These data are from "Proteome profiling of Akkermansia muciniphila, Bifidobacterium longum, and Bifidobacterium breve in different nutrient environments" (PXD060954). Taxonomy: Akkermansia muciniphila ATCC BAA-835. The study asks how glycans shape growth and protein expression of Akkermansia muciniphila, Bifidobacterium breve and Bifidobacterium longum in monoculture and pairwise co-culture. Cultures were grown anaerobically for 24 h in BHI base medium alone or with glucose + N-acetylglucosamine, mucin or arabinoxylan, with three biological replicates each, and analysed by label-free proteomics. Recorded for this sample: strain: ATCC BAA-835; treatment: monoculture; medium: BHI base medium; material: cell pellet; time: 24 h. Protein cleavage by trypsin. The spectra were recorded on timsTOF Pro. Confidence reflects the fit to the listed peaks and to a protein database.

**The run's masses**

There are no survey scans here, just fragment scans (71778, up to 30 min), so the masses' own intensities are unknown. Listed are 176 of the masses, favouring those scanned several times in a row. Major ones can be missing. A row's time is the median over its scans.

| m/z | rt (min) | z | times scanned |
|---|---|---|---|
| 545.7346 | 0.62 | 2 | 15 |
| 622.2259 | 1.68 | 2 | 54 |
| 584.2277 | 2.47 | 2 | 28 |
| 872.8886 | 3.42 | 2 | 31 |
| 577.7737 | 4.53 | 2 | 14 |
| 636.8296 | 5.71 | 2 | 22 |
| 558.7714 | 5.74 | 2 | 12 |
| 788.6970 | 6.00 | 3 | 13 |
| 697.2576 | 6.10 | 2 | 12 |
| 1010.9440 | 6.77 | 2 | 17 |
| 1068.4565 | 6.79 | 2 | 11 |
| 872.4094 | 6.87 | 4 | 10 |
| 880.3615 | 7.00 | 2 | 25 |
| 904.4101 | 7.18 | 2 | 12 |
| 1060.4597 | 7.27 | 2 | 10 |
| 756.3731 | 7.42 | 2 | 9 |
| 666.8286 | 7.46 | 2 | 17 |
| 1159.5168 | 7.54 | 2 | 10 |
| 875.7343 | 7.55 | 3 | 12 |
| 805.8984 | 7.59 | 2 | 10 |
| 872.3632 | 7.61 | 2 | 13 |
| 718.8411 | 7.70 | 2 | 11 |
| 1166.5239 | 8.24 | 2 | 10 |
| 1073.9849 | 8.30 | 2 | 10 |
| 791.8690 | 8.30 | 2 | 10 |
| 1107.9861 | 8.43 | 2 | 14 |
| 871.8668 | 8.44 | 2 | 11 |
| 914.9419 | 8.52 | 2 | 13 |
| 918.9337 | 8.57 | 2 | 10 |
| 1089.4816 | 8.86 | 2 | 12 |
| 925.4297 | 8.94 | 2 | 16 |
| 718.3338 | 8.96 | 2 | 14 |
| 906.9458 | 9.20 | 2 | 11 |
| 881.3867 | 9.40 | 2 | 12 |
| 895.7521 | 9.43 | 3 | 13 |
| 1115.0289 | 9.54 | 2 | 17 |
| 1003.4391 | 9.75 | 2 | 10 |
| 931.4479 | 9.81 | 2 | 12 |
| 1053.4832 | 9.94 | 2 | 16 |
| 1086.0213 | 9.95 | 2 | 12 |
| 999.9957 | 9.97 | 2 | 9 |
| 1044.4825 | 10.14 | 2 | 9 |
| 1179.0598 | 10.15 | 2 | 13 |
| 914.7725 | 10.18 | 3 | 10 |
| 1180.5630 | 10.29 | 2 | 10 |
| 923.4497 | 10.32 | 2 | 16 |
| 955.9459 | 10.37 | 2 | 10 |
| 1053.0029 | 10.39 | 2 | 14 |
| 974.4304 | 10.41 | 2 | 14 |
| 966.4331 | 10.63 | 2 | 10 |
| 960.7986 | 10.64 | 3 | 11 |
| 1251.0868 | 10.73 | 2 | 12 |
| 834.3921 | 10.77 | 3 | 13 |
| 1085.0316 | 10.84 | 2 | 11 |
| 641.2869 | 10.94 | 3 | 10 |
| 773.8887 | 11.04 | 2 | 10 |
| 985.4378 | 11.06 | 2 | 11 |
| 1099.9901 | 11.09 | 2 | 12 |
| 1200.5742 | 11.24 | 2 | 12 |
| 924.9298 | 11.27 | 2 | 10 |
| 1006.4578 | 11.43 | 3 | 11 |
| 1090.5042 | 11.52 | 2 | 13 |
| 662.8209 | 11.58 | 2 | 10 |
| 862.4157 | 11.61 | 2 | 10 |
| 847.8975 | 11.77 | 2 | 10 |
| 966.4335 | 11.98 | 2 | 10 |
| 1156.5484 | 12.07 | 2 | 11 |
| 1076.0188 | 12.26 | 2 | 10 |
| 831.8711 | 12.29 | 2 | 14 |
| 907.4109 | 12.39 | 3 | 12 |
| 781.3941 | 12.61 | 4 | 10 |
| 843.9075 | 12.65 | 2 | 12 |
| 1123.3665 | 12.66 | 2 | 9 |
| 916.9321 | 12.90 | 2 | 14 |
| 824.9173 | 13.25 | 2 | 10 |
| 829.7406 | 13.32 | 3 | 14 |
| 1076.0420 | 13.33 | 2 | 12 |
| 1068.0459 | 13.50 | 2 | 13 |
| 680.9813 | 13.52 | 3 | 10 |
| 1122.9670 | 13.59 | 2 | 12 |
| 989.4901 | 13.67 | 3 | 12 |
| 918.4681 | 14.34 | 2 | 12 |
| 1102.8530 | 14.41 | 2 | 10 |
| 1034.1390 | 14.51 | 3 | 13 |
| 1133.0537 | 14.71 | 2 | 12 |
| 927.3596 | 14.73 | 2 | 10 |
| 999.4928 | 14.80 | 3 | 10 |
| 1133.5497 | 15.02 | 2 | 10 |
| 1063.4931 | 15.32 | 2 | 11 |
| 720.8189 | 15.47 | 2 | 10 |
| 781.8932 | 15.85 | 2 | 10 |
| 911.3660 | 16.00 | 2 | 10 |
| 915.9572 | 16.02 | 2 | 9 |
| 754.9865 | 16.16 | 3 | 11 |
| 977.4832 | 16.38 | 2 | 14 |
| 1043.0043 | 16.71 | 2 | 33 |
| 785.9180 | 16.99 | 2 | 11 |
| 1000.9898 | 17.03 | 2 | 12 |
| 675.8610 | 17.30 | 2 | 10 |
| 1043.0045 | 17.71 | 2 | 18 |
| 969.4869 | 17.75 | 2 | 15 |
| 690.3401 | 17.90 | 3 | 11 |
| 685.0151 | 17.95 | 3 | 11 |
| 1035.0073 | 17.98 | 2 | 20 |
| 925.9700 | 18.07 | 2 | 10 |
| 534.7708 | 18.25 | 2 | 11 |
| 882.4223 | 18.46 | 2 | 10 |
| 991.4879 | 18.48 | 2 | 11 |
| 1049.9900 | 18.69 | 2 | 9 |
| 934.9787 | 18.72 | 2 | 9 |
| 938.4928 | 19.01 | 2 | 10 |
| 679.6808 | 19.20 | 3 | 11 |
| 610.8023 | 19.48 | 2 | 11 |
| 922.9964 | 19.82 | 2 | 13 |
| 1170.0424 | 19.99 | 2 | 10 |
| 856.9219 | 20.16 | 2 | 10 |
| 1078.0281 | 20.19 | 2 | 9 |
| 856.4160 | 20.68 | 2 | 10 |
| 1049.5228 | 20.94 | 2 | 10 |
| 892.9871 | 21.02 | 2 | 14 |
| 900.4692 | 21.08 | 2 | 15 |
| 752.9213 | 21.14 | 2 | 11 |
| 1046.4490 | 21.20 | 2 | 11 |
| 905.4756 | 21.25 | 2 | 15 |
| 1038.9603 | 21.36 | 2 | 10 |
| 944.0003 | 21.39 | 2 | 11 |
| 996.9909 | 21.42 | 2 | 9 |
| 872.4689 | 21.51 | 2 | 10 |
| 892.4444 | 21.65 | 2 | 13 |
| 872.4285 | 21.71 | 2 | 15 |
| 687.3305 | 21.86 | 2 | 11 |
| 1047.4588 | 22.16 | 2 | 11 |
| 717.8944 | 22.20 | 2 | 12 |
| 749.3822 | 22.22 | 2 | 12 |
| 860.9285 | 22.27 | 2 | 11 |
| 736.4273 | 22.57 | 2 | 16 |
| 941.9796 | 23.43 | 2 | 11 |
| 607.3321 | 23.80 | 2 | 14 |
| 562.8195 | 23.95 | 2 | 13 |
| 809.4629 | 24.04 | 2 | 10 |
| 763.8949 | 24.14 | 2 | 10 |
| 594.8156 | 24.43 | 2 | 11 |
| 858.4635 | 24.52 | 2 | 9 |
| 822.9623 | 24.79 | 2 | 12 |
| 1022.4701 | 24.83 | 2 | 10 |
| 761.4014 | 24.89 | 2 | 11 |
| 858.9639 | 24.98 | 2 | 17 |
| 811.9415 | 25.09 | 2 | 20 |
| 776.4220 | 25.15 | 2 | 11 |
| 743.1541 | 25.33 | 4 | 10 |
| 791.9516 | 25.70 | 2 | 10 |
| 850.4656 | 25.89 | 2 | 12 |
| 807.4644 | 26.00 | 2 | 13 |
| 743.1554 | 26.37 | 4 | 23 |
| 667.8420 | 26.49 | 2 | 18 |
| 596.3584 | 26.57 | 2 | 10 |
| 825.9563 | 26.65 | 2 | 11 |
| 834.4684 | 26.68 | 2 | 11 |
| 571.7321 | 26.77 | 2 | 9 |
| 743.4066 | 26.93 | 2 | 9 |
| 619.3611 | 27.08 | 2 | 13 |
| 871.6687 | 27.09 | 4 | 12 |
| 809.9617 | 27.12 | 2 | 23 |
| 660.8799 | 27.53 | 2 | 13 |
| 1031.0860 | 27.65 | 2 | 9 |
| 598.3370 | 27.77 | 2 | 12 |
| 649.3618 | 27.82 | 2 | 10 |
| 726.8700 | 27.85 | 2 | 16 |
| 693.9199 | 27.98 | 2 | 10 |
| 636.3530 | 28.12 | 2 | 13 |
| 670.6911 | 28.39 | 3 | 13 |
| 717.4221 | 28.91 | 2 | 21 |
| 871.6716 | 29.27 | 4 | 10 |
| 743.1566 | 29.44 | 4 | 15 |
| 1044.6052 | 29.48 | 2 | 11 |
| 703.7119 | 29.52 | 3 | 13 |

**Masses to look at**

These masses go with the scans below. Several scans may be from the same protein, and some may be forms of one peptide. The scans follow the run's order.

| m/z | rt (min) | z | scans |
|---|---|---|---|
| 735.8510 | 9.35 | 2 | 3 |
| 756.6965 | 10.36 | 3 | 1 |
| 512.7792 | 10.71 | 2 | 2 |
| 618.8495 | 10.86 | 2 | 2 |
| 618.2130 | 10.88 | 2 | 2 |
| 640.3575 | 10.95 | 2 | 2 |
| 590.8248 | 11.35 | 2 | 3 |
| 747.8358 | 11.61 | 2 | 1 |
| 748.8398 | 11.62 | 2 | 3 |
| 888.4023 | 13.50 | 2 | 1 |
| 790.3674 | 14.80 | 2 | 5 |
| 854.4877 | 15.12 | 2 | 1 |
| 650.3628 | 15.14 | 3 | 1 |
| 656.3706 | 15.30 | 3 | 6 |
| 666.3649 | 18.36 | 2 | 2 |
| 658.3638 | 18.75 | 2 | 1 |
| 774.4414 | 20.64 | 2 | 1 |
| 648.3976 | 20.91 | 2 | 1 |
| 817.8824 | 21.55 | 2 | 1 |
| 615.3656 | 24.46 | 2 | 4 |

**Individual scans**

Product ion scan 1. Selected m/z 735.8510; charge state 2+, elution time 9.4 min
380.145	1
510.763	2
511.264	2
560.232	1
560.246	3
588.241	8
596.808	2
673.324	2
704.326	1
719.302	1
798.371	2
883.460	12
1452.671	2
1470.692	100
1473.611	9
Ion assignments: 1470.69 -> p, 883.46 -> y8, 588.24 -> b5, 560.25 -> a5, 596.81 -> y11++, 511.26 -> y9++ M+1, 673.32 -> y6, 798.37 -> b7, 510.76 -> y9++, 380.15 -> b3
Peptide call: YDTAHPLPADSQR
Reliability: strong
Competing matches: nothing close

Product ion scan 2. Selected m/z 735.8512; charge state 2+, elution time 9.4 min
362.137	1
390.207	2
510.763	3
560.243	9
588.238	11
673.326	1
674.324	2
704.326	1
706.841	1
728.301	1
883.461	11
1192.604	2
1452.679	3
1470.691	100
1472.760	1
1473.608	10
The same precursor as scan 1 and at about the same time. Recurring here: scan 1's b5, y6, y8 and y9++.
Ion assignments: 1470.69 -> p, 883.46 -> y8, 588.24 -> b5, 560.24 -> a5, 510.76 -> y9++, 390.21 -> y3, 1192.60 -> y11, 673.33 -> y6, 362.14 -> b3-H2O
Peptide call: YDTAHPLPADSQR
Reliability: strong
Competing matches: nothing close

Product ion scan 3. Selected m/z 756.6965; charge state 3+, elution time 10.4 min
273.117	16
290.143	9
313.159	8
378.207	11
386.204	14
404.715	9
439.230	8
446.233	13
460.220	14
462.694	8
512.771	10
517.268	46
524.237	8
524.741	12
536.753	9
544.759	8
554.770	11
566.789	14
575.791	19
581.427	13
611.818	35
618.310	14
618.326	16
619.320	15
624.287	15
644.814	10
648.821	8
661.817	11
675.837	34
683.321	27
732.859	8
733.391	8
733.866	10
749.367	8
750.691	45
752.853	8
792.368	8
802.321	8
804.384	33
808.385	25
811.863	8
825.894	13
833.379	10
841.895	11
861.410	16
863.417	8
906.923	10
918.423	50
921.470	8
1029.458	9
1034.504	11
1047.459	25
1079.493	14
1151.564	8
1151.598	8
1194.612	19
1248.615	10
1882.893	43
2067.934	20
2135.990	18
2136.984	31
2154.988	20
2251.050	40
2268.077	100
Ion assignments: 2268.08 -> p, 918.42 -> y10, 517.27 -> y5, 750.69 -> p-H2O+++, 1882.89 -> y19, 675.84 -> b13++, 804.38 -> y8, 2136.98 -> y22-H2O, 1047.46 -> y11, 2154.99 -> y22, 2067.93 -> y21, 575.79 -> b11++, 618.33 -> y6, 861.41 -> y9, 273.12 -> internal SGQ, 566.79 -> b11-H2O++, 386.20 -> b4, 825.89 -> b17++, 446.23 -> y4, 841.90 -> y17++, 1034.50 -> y21++, 833.38 -> y17-NH3++, 1029.46 -> y11-H2O, 732.86 -> b15++, 792.37 -> y16++, 439.23 -> b5-H2O, 921.47 -> b9, 752.85 -> b16-NH3++, 524.24 -> y11++
Peptide call: LSGQAEVHVTQAEGGGETAEAAR
Reliability: very strong
Competing matches: nothing close

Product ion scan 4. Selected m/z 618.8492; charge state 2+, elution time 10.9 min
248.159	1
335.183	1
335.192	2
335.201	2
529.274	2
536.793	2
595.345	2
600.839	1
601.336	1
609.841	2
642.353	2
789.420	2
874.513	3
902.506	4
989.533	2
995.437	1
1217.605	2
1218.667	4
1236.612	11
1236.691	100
Ion assignments: 1236.69 -> p, 902.51 -> b7, 874.51 -> a7, 335.19 -> y3, 529.27 -> b4, 642.35 -> b5, 789.42 -> b6, 536.79 -> b9-H2O++, 609.84 -> p-H2O++, 989.53 -> b8, 595.35 -> y5, 248.16 -> y2
Peptide call: KREDIFISTK
Reliability: strong
Competing matches: nothing close

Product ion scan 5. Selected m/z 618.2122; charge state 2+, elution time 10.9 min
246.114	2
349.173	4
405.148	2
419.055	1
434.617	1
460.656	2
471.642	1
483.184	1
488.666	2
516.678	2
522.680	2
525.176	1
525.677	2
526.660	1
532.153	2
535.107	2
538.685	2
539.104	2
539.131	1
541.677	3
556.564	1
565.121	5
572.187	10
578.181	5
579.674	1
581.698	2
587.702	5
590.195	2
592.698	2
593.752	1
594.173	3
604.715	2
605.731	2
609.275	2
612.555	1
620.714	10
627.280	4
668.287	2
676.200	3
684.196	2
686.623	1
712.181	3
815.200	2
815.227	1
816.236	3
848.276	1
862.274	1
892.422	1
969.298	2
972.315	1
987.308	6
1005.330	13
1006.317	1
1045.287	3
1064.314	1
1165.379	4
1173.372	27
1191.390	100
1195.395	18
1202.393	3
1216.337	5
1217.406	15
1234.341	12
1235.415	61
Ion assignments: nothing assigned
Peptide call: no reliable match

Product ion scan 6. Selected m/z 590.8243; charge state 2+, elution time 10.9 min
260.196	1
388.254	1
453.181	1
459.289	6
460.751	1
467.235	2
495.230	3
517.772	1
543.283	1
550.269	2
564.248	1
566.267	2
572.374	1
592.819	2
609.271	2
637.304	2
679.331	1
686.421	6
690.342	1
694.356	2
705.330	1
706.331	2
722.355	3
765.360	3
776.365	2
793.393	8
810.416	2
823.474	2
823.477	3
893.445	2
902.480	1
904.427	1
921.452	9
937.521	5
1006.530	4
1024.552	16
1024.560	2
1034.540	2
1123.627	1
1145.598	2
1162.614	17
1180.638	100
Ion assignments: 1180.64 -> p, 1024.55 -> y9, 921.45 -> b9, 793.39 -> b8, 686.42 -> y6, 459.29 -> y4, 937.52 -> y8, 1006.53 -> y9-H2O, 722.36 -> b7, 823.48 -> y7, 495.23 -> b5, 609.27 -> b6, 467.24 -> a5, 776.37 -> b8-NH3, 1034.54 -> b10, 572.37 -> y5, 1123.63 -> y10, 453.18 -> internal SNHN, 460.75 -> y8-NH3++, 388.25 -> y3, 260.20 -> y2, 705.33 -> b7-NH3, 517.77 -> b10++, 904.43 -> b9-NH3
Peptide call: GVSNHNLAQIK
Reliability: very strong
Competing matches: nothing close

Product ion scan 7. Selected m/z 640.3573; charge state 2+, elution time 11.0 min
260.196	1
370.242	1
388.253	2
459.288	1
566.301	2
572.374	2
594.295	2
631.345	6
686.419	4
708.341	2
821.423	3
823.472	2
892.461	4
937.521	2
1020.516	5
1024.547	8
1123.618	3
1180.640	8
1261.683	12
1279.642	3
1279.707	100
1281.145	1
Relative to scan 6, the neutral mass is about 99.07 Da heavier. Recurring here: scan 6's y3, y4, y5, y6, y7, y8, y9 and y10. Moved by the same mass: scan 6's b5 to 594.30 (b6 here), b6 to 708.34 (b7 here), b7 to 821.42 (b8 here), b8 to 892.46 (b9 here), b9 to 1020.52 (b10 here).
Ion assignments: 1279.71 -> p, 1024.55 -> y9, 1180.64 -> y11, 631.35 -> p-H2O++, 1020.52 -> b10, 892.46 -> b9, 686.42 -> y6, 1123.62 -> y10, 821.42 -> b8, 937.52 -> y8, 566.30 -> a6, 823.47 -> y7, 388.25 -> y3, 708.34 -> b7, 594.30 -> b6, 572.37 -> y5, 459.29 -> y4, 370.24 -> y3-H2O, 260.20 -> y2
Peptide call: VGVSNHNLAQIK
Reliability: very strong
Competing matches: nothing close

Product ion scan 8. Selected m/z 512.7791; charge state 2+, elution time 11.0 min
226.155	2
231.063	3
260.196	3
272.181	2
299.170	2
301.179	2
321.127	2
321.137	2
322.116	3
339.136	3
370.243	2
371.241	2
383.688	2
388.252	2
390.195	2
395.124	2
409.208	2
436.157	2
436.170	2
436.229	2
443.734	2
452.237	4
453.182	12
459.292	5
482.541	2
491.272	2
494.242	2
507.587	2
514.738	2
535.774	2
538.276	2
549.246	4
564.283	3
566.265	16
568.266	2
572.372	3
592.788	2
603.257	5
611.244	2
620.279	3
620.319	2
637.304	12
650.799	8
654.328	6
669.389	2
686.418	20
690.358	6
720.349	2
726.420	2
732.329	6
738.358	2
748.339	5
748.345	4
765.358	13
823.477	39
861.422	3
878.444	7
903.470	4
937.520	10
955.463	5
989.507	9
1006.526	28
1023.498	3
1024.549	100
Compared with scan 6, the neutral mass is about 156.09 Da lighter. Shared peaks include scan 6's y2, y3, y4, y5, y6, y7 and y8. Moved by the same mass: that scan's b5 to 339.14 (b3 here), b6 to 453.18 (b4 here), b7 to 566.27 (b5 here), b8 to 637.30 (b6 here), b9 to 765.36 (b7 here).
Ion assignments: 1024.55 -> p, 823.48 -> y7, 686.42 -> y6, 566.27 -> b5, 765.36 -> b7, 637.30 -> b6, 453.18 -> b4, 937.52 -> y8, 878.44 -> b8, 459.29 -> y4, 748.34 -> b7-NH3, 549.25 -> b5-NH3, 572.37 -> y5, 322.12 -> b3-NH3, 620.28 -> b6-NH3, 260.20 -> y2, 339.14 -> b3, 861.42 -> b8-NH3, 436.16 -> b4-NH3, 321.13 -> b3-H2O, 370.24 -> y3-H2O, 299.17 -> internal NLA, 436.23 -> internal HNLA, 669.39 -> y6-NH3, 388.25 -> y3
Peptide call: SNHNLAQIK
Reliability: very strong
Competing matches: nothing close

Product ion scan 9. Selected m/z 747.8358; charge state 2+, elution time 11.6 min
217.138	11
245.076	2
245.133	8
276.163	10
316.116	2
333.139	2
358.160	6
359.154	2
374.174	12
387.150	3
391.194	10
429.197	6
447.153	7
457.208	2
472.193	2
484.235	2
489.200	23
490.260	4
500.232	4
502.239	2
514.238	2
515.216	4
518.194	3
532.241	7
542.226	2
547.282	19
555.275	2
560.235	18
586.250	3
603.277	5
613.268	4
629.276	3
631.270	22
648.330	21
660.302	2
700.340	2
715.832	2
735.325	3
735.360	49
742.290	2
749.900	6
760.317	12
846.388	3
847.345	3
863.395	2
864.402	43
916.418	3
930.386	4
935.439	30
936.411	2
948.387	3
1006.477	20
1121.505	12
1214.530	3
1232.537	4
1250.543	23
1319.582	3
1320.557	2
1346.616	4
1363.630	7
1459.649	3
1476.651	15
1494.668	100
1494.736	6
Ion assignments: 1494.67 -> p, 735.36 -> y7, 864.40 -> y8, 935.44 -> y9, 1250.54 -> y12, 489.20 -> b4, 631.27 -> b6, 648.33 -> y6, 1006.48 -> y10, 547.28 -> y5, 560.24 -> b5, 1121.51 -> y11, 760.32 -> b7, 374.17 -> b3, 217.14 -> a2, 391.19 -> y3, 276.16 -> y2, 245.13 -> b2, 1363.63 -> y13, 532.24 -> a5, 358.16 -> internal LED, 429.20 -> internal LEDA, 603.28 -> a6, 1232.54 -> y12-H2O, 490.26 -> y4, 613.27 -> b6-H2O, 930.39 -> b9-H2O, 846.39 -> y8-H2O, 948.39 -> b9, 847.35 -> b8, 387.15 -> internal EDAA, 542.23 -> b5-H2O, 245.08 -> internal ED, 316.12 -> internal EDA, 359.15 -> internal AAES, 1320.56 -> b13
Peptide call: MLEDAAESTGVDTR
Reliability: very strong
Competing matches: nothing close

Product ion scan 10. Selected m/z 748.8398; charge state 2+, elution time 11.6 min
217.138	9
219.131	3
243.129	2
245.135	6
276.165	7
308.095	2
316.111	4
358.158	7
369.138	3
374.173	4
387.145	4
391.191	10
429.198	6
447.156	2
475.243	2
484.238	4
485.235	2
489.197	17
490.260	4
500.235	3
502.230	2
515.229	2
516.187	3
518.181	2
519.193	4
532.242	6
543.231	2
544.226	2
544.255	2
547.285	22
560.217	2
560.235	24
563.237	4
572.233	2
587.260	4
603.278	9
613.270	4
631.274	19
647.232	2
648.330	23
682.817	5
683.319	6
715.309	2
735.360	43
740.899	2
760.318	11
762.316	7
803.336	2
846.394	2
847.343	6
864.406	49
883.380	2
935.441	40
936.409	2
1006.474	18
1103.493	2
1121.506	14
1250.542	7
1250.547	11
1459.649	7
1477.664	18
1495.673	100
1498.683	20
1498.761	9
Ion assignments: 864.41 -> y8, 735.36 -> y7, 935.44 -> y9, 560.24 -> b5, 648.33 -> y6, 547.29 -> y5, 631.27 -> b6, 1006.47 -> y10, 489.20 -> b4, 1121.51 -> y11, 1250.55 -> y12, 760.32 -> b7, 391.19 -> y3, 217.14 -> a2, 603.28 -> a6, 276.17 -> y2, 358.16 -> internal LED, 429.20 -> internal LEDA, 532.24 -> a5, 245.14 -> b2, 847.34 -> b8, 490.26 -> y4, 316.11 -> internal EDA, 374.17 -> b3, 613.27 -> b6-H2O, 846.39 -> y8-H2O, 1103.49 -> y11-H2O
Peptide call: MLEDAAESTGVDTR isolated at M+2
Reliability: very strong
Competing matches: nothing close

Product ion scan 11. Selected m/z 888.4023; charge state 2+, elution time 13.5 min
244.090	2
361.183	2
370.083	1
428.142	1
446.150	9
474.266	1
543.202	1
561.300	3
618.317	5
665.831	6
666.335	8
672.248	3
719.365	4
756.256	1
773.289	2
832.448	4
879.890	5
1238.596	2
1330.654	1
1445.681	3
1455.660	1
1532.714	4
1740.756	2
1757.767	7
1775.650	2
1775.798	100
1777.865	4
Ion assignments: 1775.80 -> p, 446.15 -> b4, 666.34 -> y13++ M+1, 665.83 -> y13++, 618.32 -> y6, 879.89 -> p-NH3++, 719.37 -> y7, 1532.71 -> y15, 832.45 -> y8, 1445.68 -> y14, 561.30 -> y5, 672.25 -> b6, 773.29 -> b7, 361.18 -> y3, 244.09 -> b2, 1330.65 -> y13, 428.14 -> b4-H2O, 474.27 -> y4, 543.20 -> b5
Peptide call: NESDPETGNLTGSLEGR
Reliability: very strong
Competing matches: nothing close

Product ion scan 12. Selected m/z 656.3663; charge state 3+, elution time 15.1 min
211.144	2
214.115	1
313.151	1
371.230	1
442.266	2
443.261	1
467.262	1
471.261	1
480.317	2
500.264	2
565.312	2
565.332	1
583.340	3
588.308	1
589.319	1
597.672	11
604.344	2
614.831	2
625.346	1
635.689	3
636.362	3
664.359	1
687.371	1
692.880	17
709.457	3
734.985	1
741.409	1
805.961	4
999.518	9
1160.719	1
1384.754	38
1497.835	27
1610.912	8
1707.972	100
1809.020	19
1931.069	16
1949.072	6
Ion assignments: 1707.97 -> y16, 1384.75 -> y13, 1497.84 -> y14, 1809.02 -> y17, 692.88 -> y13++, 999.52 -> y9, 1610.91 -> y15, 805.96 -> y15++, 583.34 -> b6, 500.26 -> y9++, 614.83 -> y11++, 480.32 -> internal PIIGV, 211.14 -> internal PI, 687.37 -> y6, 664.36 -> y12++, 588.31 -> y5, 313.15 -> internal PSQ, 565.33 -> b6-H2O, 371.23 -> internal IGVT
Peptide call: GTTPIIGVTKPSQVQDAVR
Reliability: very strong
Competing matches: nothing close

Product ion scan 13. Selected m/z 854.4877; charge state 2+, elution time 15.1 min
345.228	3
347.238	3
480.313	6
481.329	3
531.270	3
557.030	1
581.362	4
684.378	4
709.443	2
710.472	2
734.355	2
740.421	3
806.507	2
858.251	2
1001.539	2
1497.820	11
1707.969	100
Ion assignments: 1707.97 -> p, 1497.82 -> y14, 480.31 -> b5, 581.36 -> b6, 740.42 -> y14-H2O++, 345.23 -> y3, 806.51 -> b8
Peptide call: PIIGVTKPSQVQDAVR
Reliability: strong
Competing matches: nothing close

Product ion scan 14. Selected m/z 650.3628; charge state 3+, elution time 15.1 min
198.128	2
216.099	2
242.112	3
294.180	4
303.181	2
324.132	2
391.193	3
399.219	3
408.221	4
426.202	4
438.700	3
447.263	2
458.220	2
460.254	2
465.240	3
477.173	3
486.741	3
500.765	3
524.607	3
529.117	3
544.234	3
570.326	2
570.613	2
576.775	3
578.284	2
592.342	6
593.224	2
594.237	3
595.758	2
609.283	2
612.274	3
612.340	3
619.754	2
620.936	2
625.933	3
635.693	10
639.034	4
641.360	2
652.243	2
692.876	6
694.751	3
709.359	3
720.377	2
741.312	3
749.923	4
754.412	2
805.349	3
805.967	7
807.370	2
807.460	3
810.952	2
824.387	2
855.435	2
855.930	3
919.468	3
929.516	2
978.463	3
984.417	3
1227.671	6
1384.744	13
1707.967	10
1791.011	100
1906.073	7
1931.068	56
Ion assignments: 1791.01 -> y17-H2O, 1384.74 -> y13, 1707.97 -> y16, 805.97 -> y15++, 692.88 -> y13++, 408.22 -> y7++, 242.11 -> b3, 399.22 -> y7-H2O++, 216.10 -> internal SQ, 460.25 -> y4
Peptide call: GT[-18.0106]TPIIGVTKPSQVQDAVR
Reliability: very weak
Competing matches: GTT[-18.0106]PIIGVTKPSQVQDAVR (very weak)

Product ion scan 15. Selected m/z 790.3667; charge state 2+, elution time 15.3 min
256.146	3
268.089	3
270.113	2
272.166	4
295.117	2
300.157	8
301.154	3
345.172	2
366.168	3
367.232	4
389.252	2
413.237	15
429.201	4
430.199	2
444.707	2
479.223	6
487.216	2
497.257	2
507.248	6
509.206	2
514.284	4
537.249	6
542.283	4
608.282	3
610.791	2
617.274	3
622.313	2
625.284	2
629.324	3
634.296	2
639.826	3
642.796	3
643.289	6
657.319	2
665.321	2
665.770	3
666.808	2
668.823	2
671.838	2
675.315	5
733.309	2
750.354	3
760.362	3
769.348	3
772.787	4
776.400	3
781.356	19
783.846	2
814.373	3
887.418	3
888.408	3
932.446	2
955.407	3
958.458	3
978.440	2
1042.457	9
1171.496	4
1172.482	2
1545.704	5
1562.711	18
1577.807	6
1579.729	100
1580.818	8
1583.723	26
Ion assignments: 1579.73 -> p, 781.36 -> p-H2O++, 507.25 -> b4, 537.25 -> y8++, 675.32 -> y10++, 887.42 -> y7, 750.35 -> y6, 666.81 -> y10-NH3++
Peptide call: ETLYWHENFGQR
Reliability: strong
Competing matches: nothing close

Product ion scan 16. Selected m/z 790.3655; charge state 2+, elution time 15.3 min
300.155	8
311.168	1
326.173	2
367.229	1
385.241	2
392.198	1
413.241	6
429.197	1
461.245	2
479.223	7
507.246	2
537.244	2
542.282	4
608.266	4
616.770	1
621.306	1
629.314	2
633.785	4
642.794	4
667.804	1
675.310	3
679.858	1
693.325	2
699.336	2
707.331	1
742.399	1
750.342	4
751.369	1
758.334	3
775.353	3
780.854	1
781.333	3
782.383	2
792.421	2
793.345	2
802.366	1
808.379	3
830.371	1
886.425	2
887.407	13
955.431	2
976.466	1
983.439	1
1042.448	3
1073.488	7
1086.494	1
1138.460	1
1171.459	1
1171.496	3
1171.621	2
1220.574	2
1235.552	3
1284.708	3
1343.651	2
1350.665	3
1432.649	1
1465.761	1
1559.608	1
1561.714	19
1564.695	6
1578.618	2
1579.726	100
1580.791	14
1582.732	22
Same precursor as scan 15 and at about the same time. The peaks in common include scan 15's b4, y6, y7 and y10++.
Ion assignments: 1579.73 -> p, 887.41 -> y7, 1073.49 -> b8, 750.34 -> y6, 675.31 -> y10++, 537.24 -> b8++, 693.33 -> b5, 507.25 -> b4, 326.17 -> b3-H2O, 830.37 -> b6, 1432.65 -> y11-H2O, 621.31 -> y5
Peptide call: ETLYWHENFGQR
Reliability: strong
Competing matches: nothing close

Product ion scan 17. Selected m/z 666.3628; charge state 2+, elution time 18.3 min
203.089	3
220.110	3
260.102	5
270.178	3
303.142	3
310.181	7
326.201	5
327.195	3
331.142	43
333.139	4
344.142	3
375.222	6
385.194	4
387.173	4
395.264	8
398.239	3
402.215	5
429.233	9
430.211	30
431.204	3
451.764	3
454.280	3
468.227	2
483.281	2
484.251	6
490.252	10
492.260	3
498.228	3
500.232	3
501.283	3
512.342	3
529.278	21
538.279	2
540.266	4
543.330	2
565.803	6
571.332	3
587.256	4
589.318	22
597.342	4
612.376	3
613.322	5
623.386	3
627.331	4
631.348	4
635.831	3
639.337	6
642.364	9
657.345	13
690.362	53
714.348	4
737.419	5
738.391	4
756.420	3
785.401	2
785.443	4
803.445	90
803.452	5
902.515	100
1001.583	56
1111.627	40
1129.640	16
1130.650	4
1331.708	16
Ion assignments: 902.52 -> y8, 1001.58 -> y9, 690.36 -> y6, 331.14 -> b3, 1111.63 -> y10-H2O, 430.21 -> b4, 589.32 -> y5, 529.28 -> b5, 1129.64 -> y10, 490.25 -> y4, 642.36 -> b6, 429.23 -> internal LTVD, 375.22 -> y3, 402.22 -> a4, 803.45 -> y7, 785.44 -> y7-H2O, 1130.65 -> y10 M+1, 344.14 -> internal VDE, 451.76 -> y8++, 501.28 -> a5
Peptide call: AMQVVLTVDEVK
Reliability: very strong
Competing matches: nothing close

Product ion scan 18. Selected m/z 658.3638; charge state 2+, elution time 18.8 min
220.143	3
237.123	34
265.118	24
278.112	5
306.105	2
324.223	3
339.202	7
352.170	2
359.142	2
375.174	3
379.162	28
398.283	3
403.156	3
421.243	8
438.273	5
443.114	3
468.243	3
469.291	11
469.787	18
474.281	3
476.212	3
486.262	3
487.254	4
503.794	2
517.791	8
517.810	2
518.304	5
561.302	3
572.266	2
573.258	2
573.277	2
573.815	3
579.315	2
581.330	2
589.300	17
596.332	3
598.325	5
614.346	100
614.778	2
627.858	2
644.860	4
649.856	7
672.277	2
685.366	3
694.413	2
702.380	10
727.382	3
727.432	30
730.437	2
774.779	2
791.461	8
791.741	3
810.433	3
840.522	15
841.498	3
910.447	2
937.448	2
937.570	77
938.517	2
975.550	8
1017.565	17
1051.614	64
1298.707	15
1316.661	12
Ion assignments: 614.35 -> y5, 937.57 -> y8, 1051.61 -> y9, 237.12 -> a2, 727.43 -> y6, 379.16 -> b3, 265.12 -> b2, 589.30 -> b5, 840.52 -> y7, 469.29 -> y8++, 702.38 -> b6, 517.79 -> y9-NH3++, 339.20 -> internal LPQ, 649.86 -> p-NH3++, 438.27 -> internal NPLL, 278.11 -> internal YN, 561.30 -> a5, 468.24 -> internal PQIE, 596.33 -> y5-H2O, 476.21 -> b4, 685.37 -> b6-NH3, 572.27 -> b5-NH3
Peptide call: TYNPLLPQIEK
Reliability: very strong
Competing matches: nothing close

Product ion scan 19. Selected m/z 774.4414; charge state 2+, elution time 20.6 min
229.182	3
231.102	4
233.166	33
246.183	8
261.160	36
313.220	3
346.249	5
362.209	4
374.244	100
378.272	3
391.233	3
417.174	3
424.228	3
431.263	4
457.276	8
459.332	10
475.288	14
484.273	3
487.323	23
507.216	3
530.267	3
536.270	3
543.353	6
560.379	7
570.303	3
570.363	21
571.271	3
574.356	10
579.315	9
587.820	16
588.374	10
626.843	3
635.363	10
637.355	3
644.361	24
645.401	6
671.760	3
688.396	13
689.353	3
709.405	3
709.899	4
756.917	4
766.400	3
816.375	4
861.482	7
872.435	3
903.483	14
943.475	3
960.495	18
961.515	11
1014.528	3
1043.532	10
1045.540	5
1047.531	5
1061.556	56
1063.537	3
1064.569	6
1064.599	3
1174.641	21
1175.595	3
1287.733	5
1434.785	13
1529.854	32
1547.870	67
Ion assignments: 374.24 -> b3, 1547.87 -> p, 1061.56 -> b10, 261.16 -> b2, 233.17 -> a2, 644.36 -> y13++, 487.32 -> b4, 570.36 -> b5-H2O, 1174.64 -> b11, 960.50 -> y10, 587.82 -> y12++, 903.48 -> y9, 475.29 -> internal FLLT, 688.40 -> y7, 1434.79 -> y14, 588.37 -> b5, 1043.53 -> b10-H2O, 635.36 -> y13-H2O++, 459.33 -> a4, 574.36 -> y6, 579.32 -> y12-NH3++, 246.18 -> y2, 560.38 -> a5, 645.40 -> b6, 346.25 -> a3, 1287.73 -> y13, 417.17 -> internal QSNS, 943.48 -> y10-NH3
Peptide call: IFLLTGQSNSLGAVK
Reliability: very strong
Competing matches: nothing close

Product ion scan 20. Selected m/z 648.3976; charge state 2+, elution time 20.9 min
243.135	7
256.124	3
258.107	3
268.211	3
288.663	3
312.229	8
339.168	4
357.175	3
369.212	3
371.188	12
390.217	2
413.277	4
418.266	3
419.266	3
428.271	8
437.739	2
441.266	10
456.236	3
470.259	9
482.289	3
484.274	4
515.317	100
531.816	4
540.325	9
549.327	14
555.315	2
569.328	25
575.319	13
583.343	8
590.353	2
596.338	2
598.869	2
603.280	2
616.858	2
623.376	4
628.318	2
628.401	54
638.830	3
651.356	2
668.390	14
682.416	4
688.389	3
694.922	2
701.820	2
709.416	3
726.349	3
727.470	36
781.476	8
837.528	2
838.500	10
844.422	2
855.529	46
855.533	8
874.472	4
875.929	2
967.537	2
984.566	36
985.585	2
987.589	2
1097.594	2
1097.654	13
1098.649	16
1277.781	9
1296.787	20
Ion assignments: 515.32 -> y5, 628.40 -> y6, 855.53 -> y8, 727.47 -> y7, 984.57 -> y9, 569.33 -> b5, 1098.65 -> y10 M+1, 668.39 -> b6, 549.33 -> y10++, 1097.65 -> y10, 838.50 -> y8-NH3, 441.27 -> b4, 540.33 -> y10-H2O++, 470.26 -> internal VLEQ, 312.23 -> b3, 781.48 -> b7, 428.27 -> y8++, 243.14 -> internal LE, 339.17 -> internal EQV-H2O, 484.27 -> y9-NH3++, 413.28 -> a4, 258.11 -> internal EQ, 418.27 -> y4, 419.27 -> y8-H2O++, 369.21 -> internal LPSA, 357.18 -> internal EQV, 598.87 -> y11++, 837.53 -> y8-H2O, 967.54 -> y9-NH3, 590.35 -> y11-NH3++
Peptide call: VVLEQVLPSALK
Reliability: very strong
Competing matches: nothing close

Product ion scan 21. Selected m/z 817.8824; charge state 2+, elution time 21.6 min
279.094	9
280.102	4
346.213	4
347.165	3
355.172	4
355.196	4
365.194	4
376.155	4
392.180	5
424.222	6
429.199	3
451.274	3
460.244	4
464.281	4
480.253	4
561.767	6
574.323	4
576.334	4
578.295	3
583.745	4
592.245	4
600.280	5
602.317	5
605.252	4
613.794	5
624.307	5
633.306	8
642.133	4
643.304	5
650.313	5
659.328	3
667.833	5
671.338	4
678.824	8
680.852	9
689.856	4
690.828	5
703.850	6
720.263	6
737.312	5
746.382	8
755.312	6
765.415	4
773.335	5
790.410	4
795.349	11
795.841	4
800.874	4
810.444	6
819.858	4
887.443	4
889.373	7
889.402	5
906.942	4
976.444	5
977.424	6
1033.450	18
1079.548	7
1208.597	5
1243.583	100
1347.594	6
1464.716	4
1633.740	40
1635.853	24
Ion assignments: 1243.58 -> y11, 1033.45 -> y9, 279.09 -> b2, 746.38 -> b7, 602.32 -> b5, 976.44 -> y8, 613.79 -> y11-NH3++, 889.40 -> y7, 392.18 -> b3, 574.32 -> a5, 355.20 -> internal PLGS, 659.33 -> b6
Peptide call: YDLPLGSPDAWMNR
Reliability: strong
Competing matches: nothing close

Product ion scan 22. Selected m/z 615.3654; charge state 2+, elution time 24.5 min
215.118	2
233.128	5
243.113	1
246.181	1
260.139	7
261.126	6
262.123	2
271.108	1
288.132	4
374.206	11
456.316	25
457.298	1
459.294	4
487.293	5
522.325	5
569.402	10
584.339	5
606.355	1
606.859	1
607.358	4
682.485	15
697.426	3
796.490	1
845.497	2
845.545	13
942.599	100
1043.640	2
Ion assignments: 942.60 -> y8, 456.32 -> y4, 682.49 -> y6, 845.55 -> y7, 374.21 -> internal PYL, 569.40 -> y5, 260.14 -> a2, 522.33 -> y9++, 584.34 -> internal PYLIP, 288.13 -> b2, 697.43 -> internal PYLIPL, 1043.64 -> y9, 606.86 -> p-NH3++, 246.18 -> y2, 606.36 -> p-H2O++
Peptide call: WTPYLIPLVK
Reliability: very strong
Competing matches: nothing close

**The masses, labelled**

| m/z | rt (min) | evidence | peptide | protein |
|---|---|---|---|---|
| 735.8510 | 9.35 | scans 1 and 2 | YDTAHPLPADSQR | Aldo/keto reductase (B2UN14) |
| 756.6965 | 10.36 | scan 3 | LSGQAEVHVTQAEGGGETAEAAR | Sialate O-acetylesterase domain-containing protein (B2UQD5) |
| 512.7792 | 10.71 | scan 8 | SNHNLAQIK | Aldo/keto reductase (B2UN14) |
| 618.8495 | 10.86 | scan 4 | KREDIFISTK | Aldo/keto reductase (B2UN14) |
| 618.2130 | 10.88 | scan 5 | unknown | - |
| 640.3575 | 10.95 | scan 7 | VGVSNHNLAQIK | Aldo/keto reductase (B2UN14) |
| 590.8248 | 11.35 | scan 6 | GVSNHNLAQIK | Aldo/keto reductase (B2UN14) |
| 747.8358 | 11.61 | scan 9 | MLEDAAESTGVDTR | Aldo/keto reductase (B2UN14) |
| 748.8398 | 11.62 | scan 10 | MLEDAAESTGVDTR isolated at M+2 | Aldo/keto reductase (B2UN14) |
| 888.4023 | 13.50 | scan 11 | NESDPETGNLTGSLEGR | Sialate O-acetylesterase domain-containing protein (B2UQD5) |
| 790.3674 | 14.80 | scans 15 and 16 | ETLYWHENFGQR | Sialate O-acetylesterase domain-containing protein (B2UQD5) |
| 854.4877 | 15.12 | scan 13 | PIIGVTKPSQVQDAVR | Aldo/keto reductase (B2UN14) |
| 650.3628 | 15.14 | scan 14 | GT[-18.0106]TPIIGVTKPSQVQDAVR (only a guess) | Aldo/keto reductase (B2UN14), if the peptide is right |
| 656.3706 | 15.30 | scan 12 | GTTPIIGVTKPSQVQDAVR | Aldo/keto reductase (B2UN14) |
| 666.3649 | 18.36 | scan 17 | AMQVVLTVDEVK | Aldo/keto reductase (B2UN14) |
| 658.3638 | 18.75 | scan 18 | TYNPLLPQIEK | Aldo/keto reductase (B2UN14) |
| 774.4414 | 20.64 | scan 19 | IFLLTGQSNSLGAVK | Sialate O-acetylesterase domain-containing protein (B2UQD5) |
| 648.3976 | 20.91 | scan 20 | VVLEQVLPSALK | Sialate O-acetylesterase domain-containing protein (B2UQD5) |
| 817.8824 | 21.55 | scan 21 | YDLPLGSPDAWMNR | Sialate O-acetylesterase domain-containing protein (B2UQD5) |
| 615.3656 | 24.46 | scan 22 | WTPYLIPLVK | Aldo/keto reductase (B2UN14) |

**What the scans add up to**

- Scans 1, 2, 4, 6, 7, 8, 9, 10, 12, 13, 17, 18 and 22: 11 peptides of Aldo/keto reductase (Amuc_1807, B2UN14). These scans cover residues 72-81, 124-133, 140-151, 209-221, 224-234 and 262-306 of its 314 residues. Scan 14 may belong here too.
- Scans 3, 11, 15, 16, 19, 20 and 21: 6 peptides of Sialate O-acetylesterase domain-containing protein (Amuc_0837, B2UQD5). These scans cover residues 24-38, 54-65, 219-235, 311-324 and 429-463 of its 518 residues.